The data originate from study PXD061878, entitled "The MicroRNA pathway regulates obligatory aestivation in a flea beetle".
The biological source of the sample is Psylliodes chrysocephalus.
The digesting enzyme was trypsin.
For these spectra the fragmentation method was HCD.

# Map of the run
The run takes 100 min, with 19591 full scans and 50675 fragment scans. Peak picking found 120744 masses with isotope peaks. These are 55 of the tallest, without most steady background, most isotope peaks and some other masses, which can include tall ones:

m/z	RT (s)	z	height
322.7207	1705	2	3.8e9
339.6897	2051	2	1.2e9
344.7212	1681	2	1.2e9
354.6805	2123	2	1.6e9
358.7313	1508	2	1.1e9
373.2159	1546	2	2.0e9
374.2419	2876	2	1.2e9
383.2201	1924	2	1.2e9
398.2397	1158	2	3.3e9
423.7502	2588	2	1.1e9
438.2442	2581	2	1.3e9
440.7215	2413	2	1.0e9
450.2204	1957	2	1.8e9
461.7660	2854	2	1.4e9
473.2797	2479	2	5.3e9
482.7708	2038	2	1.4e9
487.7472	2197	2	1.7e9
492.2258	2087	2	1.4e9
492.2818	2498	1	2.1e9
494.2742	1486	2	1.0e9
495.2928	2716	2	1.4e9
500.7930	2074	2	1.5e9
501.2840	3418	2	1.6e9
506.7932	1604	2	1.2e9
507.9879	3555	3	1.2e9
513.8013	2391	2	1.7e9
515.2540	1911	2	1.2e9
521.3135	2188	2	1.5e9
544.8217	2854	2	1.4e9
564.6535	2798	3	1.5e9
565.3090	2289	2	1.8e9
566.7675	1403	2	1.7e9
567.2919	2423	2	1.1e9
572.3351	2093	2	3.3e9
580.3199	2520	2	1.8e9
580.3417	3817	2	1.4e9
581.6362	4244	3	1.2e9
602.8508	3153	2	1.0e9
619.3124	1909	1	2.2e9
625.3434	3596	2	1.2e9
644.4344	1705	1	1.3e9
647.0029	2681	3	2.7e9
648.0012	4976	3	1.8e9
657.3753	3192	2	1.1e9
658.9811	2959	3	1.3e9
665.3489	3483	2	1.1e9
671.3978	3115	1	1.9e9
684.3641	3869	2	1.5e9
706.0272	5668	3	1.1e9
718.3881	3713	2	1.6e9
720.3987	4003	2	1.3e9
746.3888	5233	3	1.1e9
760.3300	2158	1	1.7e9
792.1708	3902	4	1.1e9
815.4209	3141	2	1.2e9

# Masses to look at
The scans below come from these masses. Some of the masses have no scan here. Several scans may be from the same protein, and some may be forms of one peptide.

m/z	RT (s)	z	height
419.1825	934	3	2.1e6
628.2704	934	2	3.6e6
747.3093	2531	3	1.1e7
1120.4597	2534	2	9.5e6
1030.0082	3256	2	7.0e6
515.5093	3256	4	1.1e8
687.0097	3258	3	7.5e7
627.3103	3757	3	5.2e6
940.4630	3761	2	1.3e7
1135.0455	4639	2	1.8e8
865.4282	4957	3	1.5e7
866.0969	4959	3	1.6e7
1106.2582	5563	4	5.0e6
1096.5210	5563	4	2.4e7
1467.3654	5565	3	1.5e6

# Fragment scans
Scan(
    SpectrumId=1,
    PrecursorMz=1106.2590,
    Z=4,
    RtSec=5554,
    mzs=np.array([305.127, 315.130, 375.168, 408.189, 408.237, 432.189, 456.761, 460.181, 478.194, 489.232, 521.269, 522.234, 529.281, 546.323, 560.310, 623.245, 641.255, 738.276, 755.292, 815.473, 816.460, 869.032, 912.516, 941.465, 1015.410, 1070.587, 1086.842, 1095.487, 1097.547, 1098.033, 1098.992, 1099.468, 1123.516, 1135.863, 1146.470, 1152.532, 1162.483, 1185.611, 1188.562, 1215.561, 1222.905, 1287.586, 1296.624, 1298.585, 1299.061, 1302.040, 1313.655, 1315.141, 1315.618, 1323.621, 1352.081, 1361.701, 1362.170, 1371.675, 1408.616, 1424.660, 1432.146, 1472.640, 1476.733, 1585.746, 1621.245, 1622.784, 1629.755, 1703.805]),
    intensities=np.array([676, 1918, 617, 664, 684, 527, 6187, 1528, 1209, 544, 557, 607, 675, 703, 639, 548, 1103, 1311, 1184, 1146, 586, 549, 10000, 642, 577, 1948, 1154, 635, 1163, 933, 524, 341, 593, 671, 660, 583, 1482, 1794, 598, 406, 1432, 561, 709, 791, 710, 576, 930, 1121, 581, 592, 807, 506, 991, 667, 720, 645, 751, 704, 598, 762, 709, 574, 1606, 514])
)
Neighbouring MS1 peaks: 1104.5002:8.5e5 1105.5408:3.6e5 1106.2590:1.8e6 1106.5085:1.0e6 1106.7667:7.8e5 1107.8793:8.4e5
Fragment annotation:
m/z 546.32: y5+
m/z 815.47: y8+
m/z 408.24: y8++
m/z 912.52: y9+
m/z 456.76: y9++
m/z 1070.59: y11+
m/z 1185.61: y12+
m/z 1313.66: y13+
m/z 1476.73: y14+
m/z 1629.76: y15+
m/z 315.13: b3+
m/z 478.19: b4+
m/z 641.26: b5+
m/z 755.29: b6+
m/z 1015.41: b8+
m/z 1162.48: b9+
m/z 1296.62: y13-NH3+
m/z 1424.66: y26-NH3++
m/z 460.18: b4-H2O+
m/z 623.25: b5-H2O+
m/z 738.28: b6-NH3+
m/z 375.17: internal YNP
m/z 408.19: internal PYF
m/z 522.23: internal NPYF
Assignment: EGQYYNPYFPGGAISM(ox)AQALYNEVIEYQDGTPPTASQIAK plus an aluminium ion in place of three protons (+23.958 Da), site not determined
P(correct): 35%
Other contenders: EGQYYNPYFP(ox)GGAISMAQALYNEVIEYQDGTPPTASQIAK + an aluminium ion in place of three protons (+23.958 Da) (site open), probability 5%
The doubt is over which residue is modified.
From: Cytochrome c1, heme protein, mitochondrial (PSYICH_LOCUS10182, A0A9P0D3K0), if the peptide is right

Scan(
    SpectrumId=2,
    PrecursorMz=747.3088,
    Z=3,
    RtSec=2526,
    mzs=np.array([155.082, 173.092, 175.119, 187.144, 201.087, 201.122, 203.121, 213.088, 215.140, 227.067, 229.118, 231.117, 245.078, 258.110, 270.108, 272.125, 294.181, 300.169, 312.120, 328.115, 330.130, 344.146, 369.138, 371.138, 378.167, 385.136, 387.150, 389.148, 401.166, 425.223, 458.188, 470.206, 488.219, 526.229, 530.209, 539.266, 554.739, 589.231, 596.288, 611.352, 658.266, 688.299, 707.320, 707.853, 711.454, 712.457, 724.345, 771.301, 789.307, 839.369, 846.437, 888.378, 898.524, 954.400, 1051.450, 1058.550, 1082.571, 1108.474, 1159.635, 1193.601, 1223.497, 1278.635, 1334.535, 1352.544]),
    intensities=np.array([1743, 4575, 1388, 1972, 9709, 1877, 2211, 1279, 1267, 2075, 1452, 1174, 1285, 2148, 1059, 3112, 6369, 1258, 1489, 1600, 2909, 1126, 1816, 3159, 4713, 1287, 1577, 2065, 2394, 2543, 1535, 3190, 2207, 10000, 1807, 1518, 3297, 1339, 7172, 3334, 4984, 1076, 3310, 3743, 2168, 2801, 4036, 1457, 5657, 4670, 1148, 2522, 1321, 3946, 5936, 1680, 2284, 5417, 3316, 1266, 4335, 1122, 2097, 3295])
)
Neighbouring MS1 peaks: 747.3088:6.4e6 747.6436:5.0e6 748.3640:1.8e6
Fragment annotation:
m/z 294.18: y2+
m/z 425.22: y3+
m/z 539.27: y4+
m/z 596.29: y5+
m/z 724.35: y6+
m/z 839.37: y7+
m/z 954.40: y8+
m/z 1051.45: y9+
m/z 526.23: y9++
m/z 1108.47: y10+
m/z 554.74: y10++
m/z 1223.50: y11+
m/z 1352.54: y12+
m/z 201.09: b2+
m/z 272.13: b3+
m/z 401.17: b4+
m/z 530.21: b5+
m/z 658.27: b6+
m/z 789.31: b7+
m/z 888.38: b8+
m/z 707.32: y6-NH3+
m/z 1334.54: y12-H2O+
m/z 771.30: b7-H2O+
m/z 173.09: a2+
m/z 155.08: internal GP
m/z 201.12: internal VE-CO
m/z 203.12: internal MV-CO
m/z 213.09: internal PD
m/z 227.07: internal ED-H2O
m/z 229.12: internal VE
m/z 231.12: internal MV
m/z 245.08: internal ED
m/z 258.11: internal EQ
m/z 270.11: internal DGP
m/z 312.12: internal EAE-H2O
m/z 328.12: internal PDD
m/z 330.13: internal EAE
m/z 344.15: internal VED
m/z 369.14: internal EEQ-H2O
m/z 371.14: internal EQM-H2O
m/z 385.14: internal DGPD
m/z 387.15: internal EEQ
m/z 389.15: internal EQM
m/z 458.19: internal AEEQ
m/z 488.22: internal EQMV
Assignment: AEAEEQMVEDGPDDQGNMFK
P(correct): 99%
Other contenders: none close
From: Cytochrome c1, heme protein, mitochondrial (PSYICH_LOCUS10182, A0A9P0D3K0)

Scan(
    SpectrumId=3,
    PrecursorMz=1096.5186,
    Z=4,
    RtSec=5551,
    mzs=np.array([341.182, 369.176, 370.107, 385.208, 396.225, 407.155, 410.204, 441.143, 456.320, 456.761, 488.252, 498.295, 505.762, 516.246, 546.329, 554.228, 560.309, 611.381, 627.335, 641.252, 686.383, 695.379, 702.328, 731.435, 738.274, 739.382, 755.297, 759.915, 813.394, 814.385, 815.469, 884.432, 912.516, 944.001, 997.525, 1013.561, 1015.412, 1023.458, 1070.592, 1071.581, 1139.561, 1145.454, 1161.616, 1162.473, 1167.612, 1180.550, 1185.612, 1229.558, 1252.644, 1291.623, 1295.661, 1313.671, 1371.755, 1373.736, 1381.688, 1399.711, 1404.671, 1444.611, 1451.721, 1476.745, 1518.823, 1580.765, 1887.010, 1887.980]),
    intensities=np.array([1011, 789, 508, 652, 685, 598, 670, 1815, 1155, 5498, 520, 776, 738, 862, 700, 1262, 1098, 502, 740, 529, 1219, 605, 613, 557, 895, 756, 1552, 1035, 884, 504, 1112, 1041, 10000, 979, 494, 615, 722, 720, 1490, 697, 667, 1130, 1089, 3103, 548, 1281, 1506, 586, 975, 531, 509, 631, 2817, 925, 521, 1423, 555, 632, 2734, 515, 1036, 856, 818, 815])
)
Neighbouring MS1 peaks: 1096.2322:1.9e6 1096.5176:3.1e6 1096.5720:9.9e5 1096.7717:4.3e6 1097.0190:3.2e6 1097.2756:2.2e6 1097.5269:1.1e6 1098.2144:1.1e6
Fragment annotation:
m/z 546.33: y5+
m/z 815.47: y8+
m/z 912.52: y9+
m/z 456.76: y9++
m/z 1013.56: y10+
m/z 1070.59: y11+
m/z 1185.61: y12+
m/z 1313.67: y13+
m/z 1476.75: y14+
m/z 641.25: b5+
m/z 755.30: b6+
m/z 1015.41: b8+
m/z 1162.47: b9+
m/z 1444.61: b13+
m/z 1167.61: y12-H2O+
m/z 1295.66: y13-H2O+
m/z 1404.67: y26-NH3++
m/z 738.27: b6-NH3+
m/z 1145.45: b9-NH3+
m/z 396.23: internal PGGAI
m/z 407.16: internal YNE
Assignment: EGQYYNPYFPGGAISMAQALYNEVIEYQDGTPPTASQIAK at M+1
P(correct): 55%
Other contenders: EGQYYNPYFPGGAISMAQALYN(deam)EVIEYQDGTPPTASQIAK, probability 30%
A deamidated peptide is hard to tell from a heavier isotope of the unmodified one.
From: Cytochrome c1, heme protein, mitochondrial (PSYICH_LOCUS10182, A0A9P0D3K0)

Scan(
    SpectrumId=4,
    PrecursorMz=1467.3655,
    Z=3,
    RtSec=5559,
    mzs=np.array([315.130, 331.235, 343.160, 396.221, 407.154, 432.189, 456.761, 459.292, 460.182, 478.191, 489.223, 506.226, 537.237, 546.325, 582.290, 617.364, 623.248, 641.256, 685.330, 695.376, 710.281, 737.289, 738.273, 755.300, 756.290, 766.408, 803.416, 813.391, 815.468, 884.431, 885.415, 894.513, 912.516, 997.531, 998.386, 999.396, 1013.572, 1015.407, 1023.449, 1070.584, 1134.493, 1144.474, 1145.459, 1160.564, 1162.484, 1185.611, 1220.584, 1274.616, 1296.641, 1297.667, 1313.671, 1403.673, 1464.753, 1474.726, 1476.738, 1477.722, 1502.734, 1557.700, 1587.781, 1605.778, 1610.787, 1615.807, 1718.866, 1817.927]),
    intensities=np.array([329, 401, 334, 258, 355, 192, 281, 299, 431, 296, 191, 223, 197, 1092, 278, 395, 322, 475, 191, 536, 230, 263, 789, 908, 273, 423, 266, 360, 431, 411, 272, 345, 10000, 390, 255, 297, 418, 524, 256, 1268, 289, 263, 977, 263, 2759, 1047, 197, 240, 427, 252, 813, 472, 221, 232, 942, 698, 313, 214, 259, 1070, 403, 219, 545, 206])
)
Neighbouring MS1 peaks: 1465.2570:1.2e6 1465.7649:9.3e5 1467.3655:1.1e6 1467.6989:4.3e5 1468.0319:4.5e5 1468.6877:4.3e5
Fragment annotation:
m/z 331.24: y3+
m/z 459.29: y4+
m/z 546.33: y5+
m/z 617.36: y6+
m/z 815.47: y8+
m/z 912.52: y9+
m/z 456.76: y9++
m/z 1013.57: y10+
m/z 1070.58: y11+
m/z 1185.61: y12+
m/z 1313.67: y13+
m/z 1476.74: y14+
m/z 1605.78: y15+
m/z 1718.87: y16+
m/z 1817.93: y17+
m/z 1477.72: y27++
m/z 315.13: b3+
m/z 478.19: b4+
m/z 641.26: b5+
m/z 755.30: b6+
m/z 1015.41: b8+
m/z 1162.48: b9+
m/z 1557.70: b14+
m/z 894.51: y9-H2O+
m/z 1296.64: y13-NH3+
m/z 1160.56: y21-NH3++
m/z 460.18: b4-H2O+
m/z 623.25: b5-H2O+
m/z 737.29: b6-H2O+
m/z 738.27: b6-NH3+
m/z 998.39: b8-NH3+
m/z 1144.47: b9-H2O+
m/z 1145.46: b9-NH3+
m/z 1134.49: a9+
m/z 343.16: internal NEV
m/z 396.22: internal PGGAI
m/z 407.15: internal YNE
m/z 506.23: internal YNEV
m/z 582.29: internal PPTASQ
m/z 999.40: b8-NH3+ isotope
Assignment: EGQYYNPYFPGGAISM(ox)AQALYNEVIEYQDGTPPTASQIAK at M+2
P(correct): 95%
Other contenders: none close
From: Cytochrome c1, heme protein, mitochondrial (PSYICH_LOCUS10182, A0A9P0D3K0)

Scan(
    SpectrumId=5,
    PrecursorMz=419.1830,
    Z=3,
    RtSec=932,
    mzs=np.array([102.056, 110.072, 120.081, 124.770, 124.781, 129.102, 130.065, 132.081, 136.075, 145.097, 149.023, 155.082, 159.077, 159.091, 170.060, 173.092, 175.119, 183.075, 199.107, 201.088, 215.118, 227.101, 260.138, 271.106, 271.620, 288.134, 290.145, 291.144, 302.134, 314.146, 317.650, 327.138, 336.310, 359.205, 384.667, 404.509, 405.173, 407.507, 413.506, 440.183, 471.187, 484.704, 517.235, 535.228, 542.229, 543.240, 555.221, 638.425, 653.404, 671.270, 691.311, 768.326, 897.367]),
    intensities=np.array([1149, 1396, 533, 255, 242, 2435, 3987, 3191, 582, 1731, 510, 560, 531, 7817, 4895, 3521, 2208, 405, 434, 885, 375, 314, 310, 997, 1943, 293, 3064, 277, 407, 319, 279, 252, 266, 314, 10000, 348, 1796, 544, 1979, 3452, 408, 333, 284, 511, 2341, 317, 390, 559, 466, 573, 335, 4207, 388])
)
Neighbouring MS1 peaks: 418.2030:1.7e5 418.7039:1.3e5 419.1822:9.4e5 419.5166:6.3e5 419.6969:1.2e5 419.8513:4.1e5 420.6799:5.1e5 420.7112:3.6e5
Fragment annotation:
m/z 175.12: y1+
m/z 290.15: y2+
m/z 405.17: y3+
m/z 542.23: y4+
m/z 271.62: y4++
m/z 671.27: y5+
m/z 768.33: y6+
m/z 384.67: y6++
m/z 897.37: y7+
m/z 484.70: y8++
m/z 535.23: y9++
m/z 288.13: b2+
m/z 327.14: y5-H2O++
m/z 440.18: y7-H2O++
m/z 260.14: a2+
m/z 413.51: precursor-NH3+++
m/z 145.10: internal TA-CO
m/z 155.08: internal TA-H2O
m/z 173.09: internal TA
m/z 183.08: internal AE-H2O
m/z 199.11: internal EP-CO
m/z 201.09: internal AE
m/z 227.10: internal EP
m/z 302.13: internal TAE
m/z 102.06: E immonium
m/z 110.07: H immonium
m/z 159.09: W immonium
Assignment: WTAEPEHDDR
P(correct): 99%
Other contenders: none close
From: Cytochrome c1, heme protein, mitochondrial (PSYICH_LOCUS10182, A0A9P0D3K0)

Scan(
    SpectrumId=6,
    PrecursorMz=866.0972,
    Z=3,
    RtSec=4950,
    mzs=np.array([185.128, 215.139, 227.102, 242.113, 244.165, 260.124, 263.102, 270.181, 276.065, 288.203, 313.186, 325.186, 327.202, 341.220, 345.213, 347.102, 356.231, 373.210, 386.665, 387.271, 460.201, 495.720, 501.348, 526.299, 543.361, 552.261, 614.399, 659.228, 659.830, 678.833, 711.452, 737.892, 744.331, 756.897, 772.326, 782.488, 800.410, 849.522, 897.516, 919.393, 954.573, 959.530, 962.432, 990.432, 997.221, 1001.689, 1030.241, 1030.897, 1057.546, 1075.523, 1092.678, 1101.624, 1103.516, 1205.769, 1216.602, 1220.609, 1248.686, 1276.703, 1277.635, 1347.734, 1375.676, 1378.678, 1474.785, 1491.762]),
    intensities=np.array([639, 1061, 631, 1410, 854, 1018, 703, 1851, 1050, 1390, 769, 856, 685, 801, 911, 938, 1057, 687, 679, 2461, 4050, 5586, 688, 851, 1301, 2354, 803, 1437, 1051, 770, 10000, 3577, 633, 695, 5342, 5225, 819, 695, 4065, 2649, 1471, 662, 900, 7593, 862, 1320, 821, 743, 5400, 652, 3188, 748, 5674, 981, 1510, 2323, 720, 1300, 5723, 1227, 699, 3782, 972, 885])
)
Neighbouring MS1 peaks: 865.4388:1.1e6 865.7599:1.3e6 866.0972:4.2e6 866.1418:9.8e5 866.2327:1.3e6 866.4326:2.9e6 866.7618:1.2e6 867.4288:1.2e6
Fragment annotation:
m/z 288.20: y2+
m/z 387.27: y3+
m/z 543.36: y5+
m/z 614.40: y6+
m/z 711.45: y7+
m/z 356.23: y7++
m/z 782.49: y8+
m/z 897.52: y9+
m/z 1057.55: y10+
m/z 1220.61: y11+
m/z 1277.64: y12+
m/z 1378.68: y13+
m/z 1491.76: y14+
m/z 772.33: b7+
m/z 386.67: b7++
m/z 919.39: b8+
m/z 460.20: b8++
m/z 990.43: b9+
m/z 495.72: b9++
m/z 1103.52: b10+
m/z 552.26: b10++
m/z 1216.60: b11+
m/z 678.83: b13-H2O++
m/z 744.33: a7+
m/z 962.43: a9+
m/z 1075.52: a10+
m/z 185.13: internal AL
m/z 215.14: internal LT
m/z 276.07: internal C(cam)D
m/z 325.19: internal PAGV
m/z 327.20: internal AGVV
m/z 347.10: internal C(cam)DA
Assignment: HGGEDYIFALLTGYC(cam)DAPAGVVLR at M+2
P(correct): 99%
Other contenders: none close
From: Cytochrome c1, heme protein, mitochondrial (PSYICH_LOCUS10182, A0A9P0D3K0)

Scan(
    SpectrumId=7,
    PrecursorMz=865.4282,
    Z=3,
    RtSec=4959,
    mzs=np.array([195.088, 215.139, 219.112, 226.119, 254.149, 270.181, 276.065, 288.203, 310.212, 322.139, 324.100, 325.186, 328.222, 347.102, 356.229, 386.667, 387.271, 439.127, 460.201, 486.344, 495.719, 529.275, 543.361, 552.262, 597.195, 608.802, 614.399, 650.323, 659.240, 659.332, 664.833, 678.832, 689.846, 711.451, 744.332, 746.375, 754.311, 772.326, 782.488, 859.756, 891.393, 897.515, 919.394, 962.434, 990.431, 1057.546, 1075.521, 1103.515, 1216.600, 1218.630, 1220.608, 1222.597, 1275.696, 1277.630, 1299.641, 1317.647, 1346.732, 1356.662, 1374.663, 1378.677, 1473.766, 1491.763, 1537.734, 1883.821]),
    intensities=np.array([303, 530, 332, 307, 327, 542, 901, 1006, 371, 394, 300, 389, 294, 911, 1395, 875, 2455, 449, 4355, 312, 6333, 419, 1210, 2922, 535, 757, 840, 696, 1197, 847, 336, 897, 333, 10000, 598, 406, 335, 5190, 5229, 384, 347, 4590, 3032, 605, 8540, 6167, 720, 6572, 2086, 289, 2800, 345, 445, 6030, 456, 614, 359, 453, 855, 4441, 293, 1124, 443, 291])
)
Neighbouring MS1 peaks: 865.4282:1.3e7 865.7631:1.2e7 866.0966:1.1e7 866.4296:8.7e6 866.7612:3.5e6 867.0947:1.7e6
Fragment annotation:
m/z 288.20: y2+
m/z 387.27: y3+
m/z 486.34: y4+
m/z 543.36: y5+
m/z 614.40: y6+
m/z 711.45: y7+
m/z 356.23: y7++
m/z 782.49: y8+
m/z 897.52: y9+
m/z 1057.55: y10+
m/z 529.28: y10++
m/z 1220.61: y11+
m/z 1277.63: y12+
m/z 1378.68: y13+
m/z 689.85: y13++
m/z 1491.76: y14+
m/z 195.09: b2+
m/z 659.24: b6+
m/z 772.33: b7+
m/z 386.67: b7++
m/z 919.39: b8+
m/z 460.20: b8++
m/z 990.43: b9+
m/z 495.72: b9++
m/z 1103.52: b10+
m/z 552.26: b10++
m/z 1216.60: b11+
m/z 608.80: b11++
m/z 1317.65: b12+
m/z 659.33: b12++
m/z 1374.66: b13+
m/z 1537.73: b14+
m/z 1883.82: b17+
m/z 754.31: b7-H2O+
m/z 1299.64: b12-H2O+
m/z 650.32: b12-H2O++
m/z 1356.66: b13-H2O+
m/z 678.83: b13-H2O++
m/z 744.33: a7+
m/z 962.43: a9+
m/z 1075.52: a10+
m/z 859.76: precursor-NH3+++
m/z 215.14: internal LT
m/z 219.11: internal FA
m/z 226.12: internal PAG
m/z 276.07: internal C(cam)D
m/z 310.21: internal LLT-H2O
m/z 322.14: internal TGY
m/z 324.10: internal YC(cam)
m/z 325.19: internal PAGV
m/z 328.22: internal LLT
m/z 347.10: internal C(cam)DA
m/z 439.13: internal YC(cam)D
Assignment: HGGEDYIFALLTGYC(cam)DAPAGVVLR
P(correct): 99%
Other contenders: none close
From: Cytochrome c1, heme protein, mitochondrial (PSYICH_LOCUS10182, A0A9P0D3K0)

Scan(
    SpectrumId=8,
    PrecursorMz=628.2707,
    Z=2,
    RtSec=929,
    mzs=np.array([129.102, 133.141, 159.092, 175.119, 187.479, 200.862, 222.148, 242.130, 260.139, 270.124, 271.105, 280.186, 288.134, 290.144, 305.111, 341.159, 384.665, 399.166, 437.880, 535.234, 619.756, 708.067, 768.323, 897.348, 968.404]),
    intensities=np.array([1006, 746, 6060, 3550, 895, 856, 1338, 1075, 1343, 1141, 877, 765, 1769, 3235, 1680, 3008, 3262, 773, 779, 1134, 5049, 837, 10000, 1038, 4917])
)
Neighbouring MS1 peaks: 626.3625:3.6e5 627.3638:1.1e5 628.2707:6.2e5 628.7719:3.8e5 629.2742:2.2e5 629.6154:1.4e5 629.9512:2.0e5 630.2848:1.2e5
The same neutral mass as scan 5, at another charge and at about the same time. The peaks in common include scan 5's b2+, y1+, y2+, y6+, y6++ and y9++.
Fragment annotation:
m/z 175.12: y1+
m/z 290.14: y2+
m/z 768.32: y6+
m/z 384.67: y6++
m/z 968.40: y8+
m/z 535.23: y9++
m/z 288.13: b2+
m/z 270.12: b2-H2O+
m/z 341.16: b3-H2O+
m/z 260.14: a2+
m/z 619.76: precursor-NH3++
m/z 159.09: W immonium
Assignment: WTAEPEHDDR
P(correct): 98%
Other contenders: none close
From: Cytochrome c1, heme protein, mitochondrial (PSYICH_LOCUS10182, A0A9P0D3K0)

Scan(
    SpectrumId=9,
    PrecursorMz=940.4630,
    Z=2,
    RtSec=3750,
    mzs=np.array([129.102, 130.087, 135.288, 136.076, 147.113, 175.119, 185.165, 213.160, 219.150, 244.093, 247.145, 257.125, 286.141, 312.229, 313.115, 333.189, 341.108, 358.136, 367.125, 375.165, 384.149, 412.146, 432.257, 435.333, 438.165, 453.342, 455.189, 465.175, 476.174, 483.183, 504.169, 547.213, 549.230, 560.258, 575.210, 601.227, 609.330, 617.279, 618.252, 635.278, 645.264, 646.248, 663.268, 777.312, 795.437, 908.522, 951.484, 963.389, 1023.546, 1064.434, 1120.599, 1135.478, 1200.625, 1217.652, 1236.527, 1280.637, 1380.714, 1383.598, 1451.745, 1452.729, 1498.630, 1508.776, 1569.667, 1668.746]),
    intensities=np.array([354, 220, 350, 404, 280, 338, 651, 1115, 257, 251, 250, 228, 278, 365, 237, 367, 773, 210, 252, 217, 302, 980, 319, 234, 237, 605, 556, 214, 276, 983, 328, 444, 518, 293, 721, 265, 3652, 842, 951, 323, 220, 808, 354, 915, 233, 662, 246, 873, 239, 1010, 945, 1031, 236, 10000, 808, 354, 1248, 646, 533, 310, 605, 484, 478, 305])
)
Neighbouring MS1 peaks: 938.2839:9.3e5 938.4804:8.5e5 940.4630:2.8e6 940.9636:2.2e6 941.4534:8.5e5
Fragment annotation:
m/z 175.12: y1+
m/z 333.19: y3+
m/z 432.26: y4+
m/z 795.44: y7+
m/z 908.52: y8+
m/z 1023.55: y9+
m/z 1120.60: y10+
m/z 1217.65: y11+
m/z 609.33: y11++
m/z 1380.71: y12+
m/z 1451.75: y13+
m/z 1508.78: y14+
m/z 257.13: b3+
m/z 663.27: b7+
m/z 1200.63: y11-NH3+
m/z 412.15: b5-NH3+
m/z 483.18: b6-NH3+
m/z 645.26: b7-H2O+
m/z 646.25: b7-NH3+
m/z 635.28: a7+
m/z 185.17: internal IV-CO
m/z 213.16: internal IV
m/z 244.09: internal N(deam)GA
m/z 358.14: internal ANN(deam)G
m/z 136.08: Y immonium
Assignment: AANN(deam)GAYPPDLSYIVSAR
P(correct): 95%
Other contenders: none close
From: Cytochrome c1, heme protein, mitochondrial (PSYICH_LOCUS10182, A0A9P0D3K0)

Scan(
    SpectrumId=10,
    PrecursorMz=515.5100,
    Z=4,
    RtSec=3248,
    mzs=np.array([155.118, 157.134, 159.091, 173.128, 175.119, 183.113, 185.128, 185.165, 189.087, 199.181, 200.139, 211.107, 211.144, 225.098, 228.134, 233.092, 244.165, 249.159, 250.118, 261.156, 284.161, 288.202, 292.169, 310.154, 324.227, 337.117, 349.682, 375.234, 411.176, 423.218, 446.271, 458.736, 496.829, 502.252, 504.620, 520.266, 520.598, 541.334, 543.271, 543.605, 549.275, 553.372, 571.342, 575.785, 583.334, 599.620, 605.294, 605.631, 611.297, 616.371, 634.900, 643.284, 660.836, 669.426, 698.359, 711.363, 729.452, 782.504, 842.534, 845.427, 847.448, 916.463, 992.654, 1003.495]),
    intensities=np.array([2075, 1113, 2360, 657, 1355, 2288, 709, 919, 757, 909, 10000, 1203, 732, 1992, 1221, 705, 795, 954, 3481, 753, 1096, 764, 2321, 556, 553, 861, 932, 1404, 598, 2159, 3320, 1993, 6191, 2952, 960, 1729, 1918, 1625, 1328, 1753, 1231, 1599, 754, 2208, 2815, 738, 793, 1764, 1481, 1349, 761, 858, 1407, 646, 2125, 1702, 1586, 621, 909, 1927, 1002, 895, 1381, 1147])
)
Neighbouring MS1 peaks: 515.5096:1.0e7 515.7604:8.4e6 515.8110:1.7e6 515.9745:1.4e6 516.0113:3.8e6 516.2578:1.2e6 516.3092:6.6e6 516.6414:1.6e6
Fragment annotation:
m/z 175.12: y1+
m/z 288.20: y2+
m/z 375.23: y3+
m/z 446.27: y4+
m/z 583.33: y5+
m/z 292.17: y5++
m/z 698.36: y6+
m/z 349.68: y6++
m/z 845.43: y7+
m/z 423.22: y7++
m/z 916.46: y8+
m/z 458.74: y8++
m/z 1003.50: y9+
m/z 502.25: y9++
m/z 575.79: y10++
m/z 660.84: y12++
m/z 711.36: y13++
m/z 520.27: y14+++
m/z 549.28: y15+++
m/z 611.30: y16+++
m/z 228.13: b2+
m/z 211.11: b2-NH3+
m/z 200.14: a2+
m/z 225.10: internal SH
m/z 411.18: internal WSH
m/z 159.09: W immonium
m/z 520.60: y14+++ isotope
Assignment: NIWSHTGLFSAFDHASIR
P(correct): 99%
Other contenders: none close
From: Cytochrome c1, heme protein, mitochondrial (PSYICH_LOCUS10182, A0A9P0D3K0)

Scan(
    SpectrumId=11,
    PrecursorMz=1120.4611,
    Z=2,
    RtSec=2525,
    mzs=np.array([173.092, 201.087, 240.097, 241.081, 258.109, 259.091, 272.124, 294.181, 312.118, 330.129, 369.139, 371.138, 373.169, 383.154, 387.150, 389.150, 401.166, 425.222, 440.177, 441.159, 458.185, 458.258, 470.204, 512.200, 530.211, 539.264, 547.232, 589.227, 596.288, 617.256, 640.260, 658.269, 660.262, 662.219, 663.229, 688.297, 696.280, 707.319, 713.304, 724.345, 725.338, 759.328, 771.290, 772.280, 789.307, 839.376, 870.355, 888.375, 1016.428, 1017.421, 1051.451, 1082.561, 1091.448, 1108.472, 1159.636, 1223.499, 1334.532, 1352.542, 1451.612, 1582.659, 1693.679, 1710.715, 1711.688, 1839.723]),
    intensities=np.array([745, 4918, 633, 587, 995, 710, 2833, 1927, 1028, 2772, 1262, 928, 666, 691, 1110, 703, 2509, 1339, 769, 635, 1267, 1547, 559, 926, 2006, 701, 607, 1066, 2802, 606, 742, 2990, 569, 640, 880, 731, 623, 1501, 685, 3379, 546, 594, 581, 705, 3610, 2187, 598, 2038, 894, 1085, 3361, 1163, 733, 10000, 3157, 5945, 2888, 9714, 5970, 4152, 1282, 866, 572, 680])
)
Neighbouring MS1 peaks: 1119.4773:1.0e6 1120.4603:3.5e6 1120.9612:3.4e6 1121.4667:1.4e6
The same neutral mass as scan 2, in a different charge state and at about the same time. Recurring here: that scan's y4+, y5+, y6+, y7+, y9+, y10+, y11+ and y12+.
Fragment annotation:
m/z 294.18: y2+
m/z 425.22: y3+
m/z 539.26: y4+
m/z 596.29: y5+
m/z 724.35: y6+
m/z 839.38: y7+
m/z 1051.45: y9+
m/z 1108.47: y10+
m/z 1223.50: y11+
m/z 1352.54: y12+
m/z 1451.61: y13+
m/z 1582.66: y14+
m/z 1710.72: y15+
m/z 201.09: b2+
m/z 272.12: b3+
m/z 401.17: b4+
m/z 530.21: b5+
m/z 658.27: b6+
m/z 789.31: b7+
m/z 888.38: b8+
m/z 1017.42: b9+
m/z 707.32: y6-NH3+
m/z 1091.45: y10-NH3+
m/z 1334.53: y12-H2O+
m/z 1693.68: y15-NH3+
m/z 383.15: b4-H2O+
m/z 512.20: b5-H2O+
m/z 640.26: b6-H2O+
m/z 772.28: b7-NH3+
m/z 173.09: a2+
m/z 373.17: a4+
m/z 240.10: internal EQ-H2O
m/z 241.08: internal EE-H2O
m/z 258.11: internal EQ
m/z 259.09: internal EE
m/z 312.12: internal EAE-H2O
m/z 330.13: internal EAE
m/z 369.14: internal EEQ-H2O
m/z 371.14: internal EQM-H2O
m/z 387.15: internal EEQ
m/z 389.15: internal EQM
m/z 458.19: internal AEEQ
Assignment: AEAEEQMVEDGPDDQGNMFK
P(correct): 99%
Other contenders: none close
From: Cytochrome c1, heme protein, mitochondrial (PSYICH_LOCUS10182, A0A9P0D3K0)

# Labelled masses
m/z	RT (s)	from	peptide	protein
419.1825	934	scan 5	WTAEPEHDDR	Cytochrome c1, heme protein, mitochondrial (A0A9P0D3K0)
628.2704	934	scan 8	WTAEPEHDDR	Cytochrome c1, heme protein, mitochondrial (A0A9P0D3K0)
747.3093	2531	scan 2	AEAEEQMVEDGPDDQGNMFK	Cytochrome c1, heme protein, mitochondrial (A0A9P0D3K0)
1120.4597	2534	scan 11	AEAEEQMVEDGPDDQGNMFK	Cytochrome c1, heme protein, mitochondrial (A0A9P0D3K0)
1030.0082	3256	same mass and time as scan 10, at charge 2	NIWSHTGLFSAFDHASIR	Cytochrome c1, heme protein, mitochondrial (A0A9P0D3K0)
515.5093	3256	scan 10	NIWSHTGLFSAFDHASIR	Cytochrome c1, heme protein, mitochondrial (A0A9P0D3K0)
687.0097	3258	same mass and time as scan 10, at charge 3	NIWSHTGLFSAFDHASIR	Cytochrome c1, heme protein, mitochondrial (A0A9P0D3K0)
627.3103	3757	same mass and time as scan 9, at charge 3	AANN(deam)GAYPPDLSYIVSAR	Cytochrome c1, heme protein, mitochondrial (A0A9P0D3K0)
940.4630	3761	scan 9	AANN(deam)GAYPPDLSYIVSAR	Cytochrome c1, heme protein, mitochondrial (A0A9P0D3K0)
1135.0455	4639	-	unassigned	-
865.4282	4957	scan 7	HGGEDYIFALLTGYC(cam)DAPAGVVLR	Cytochrome c1, heme protein, mitochondrial (A0A9P0D3K0)
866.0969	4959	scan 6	HGGEDYIFALLTGYC(cam)DAPAGVVLR at M+2	Cytochrome c1, heme protein, mitochondrial (A0A9P0D3K0)
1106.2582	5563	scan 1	EGQYYNPYFPGGAISM(ox)AQALYNEVIEYQDGTPPTASQIAK with an aluminium ion in place of three protons (+23.958 Da) (unlocalised) (only a guess)	Cytochrome c1, heme protein, mitochondrial (A0A9P0D3K0), if the peptide is right
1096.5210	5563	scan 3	EGQYYNPYFPGGAISMAQALYNEVIEYQDGTPPTASQIAK at M+1 (uncertain)	Cytochrome c1, heme protein, mitochondrial (A0A9P0D3K0)
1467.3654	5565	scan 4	EGQYYNPYFPGGAISM(ox)AQALYNEVIEYQDGTPPTASQIAK at M+2	Cytochrome c1, heme protein, mitochondrial (A0A9P0D3K0)

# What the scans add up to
- Scans 2, 3, 4, 5, 6, 7, 8, 9, 10 and 11: 6 peptides of Cytochrome c1, heme protein, mitochondrial (PSYICH_LOCUS10182, A0A9P0D3K0). These scans cover residues 75-92, 128-147, 168-249 and 257-266 of its 306 residues. Scan 1 may belong here too.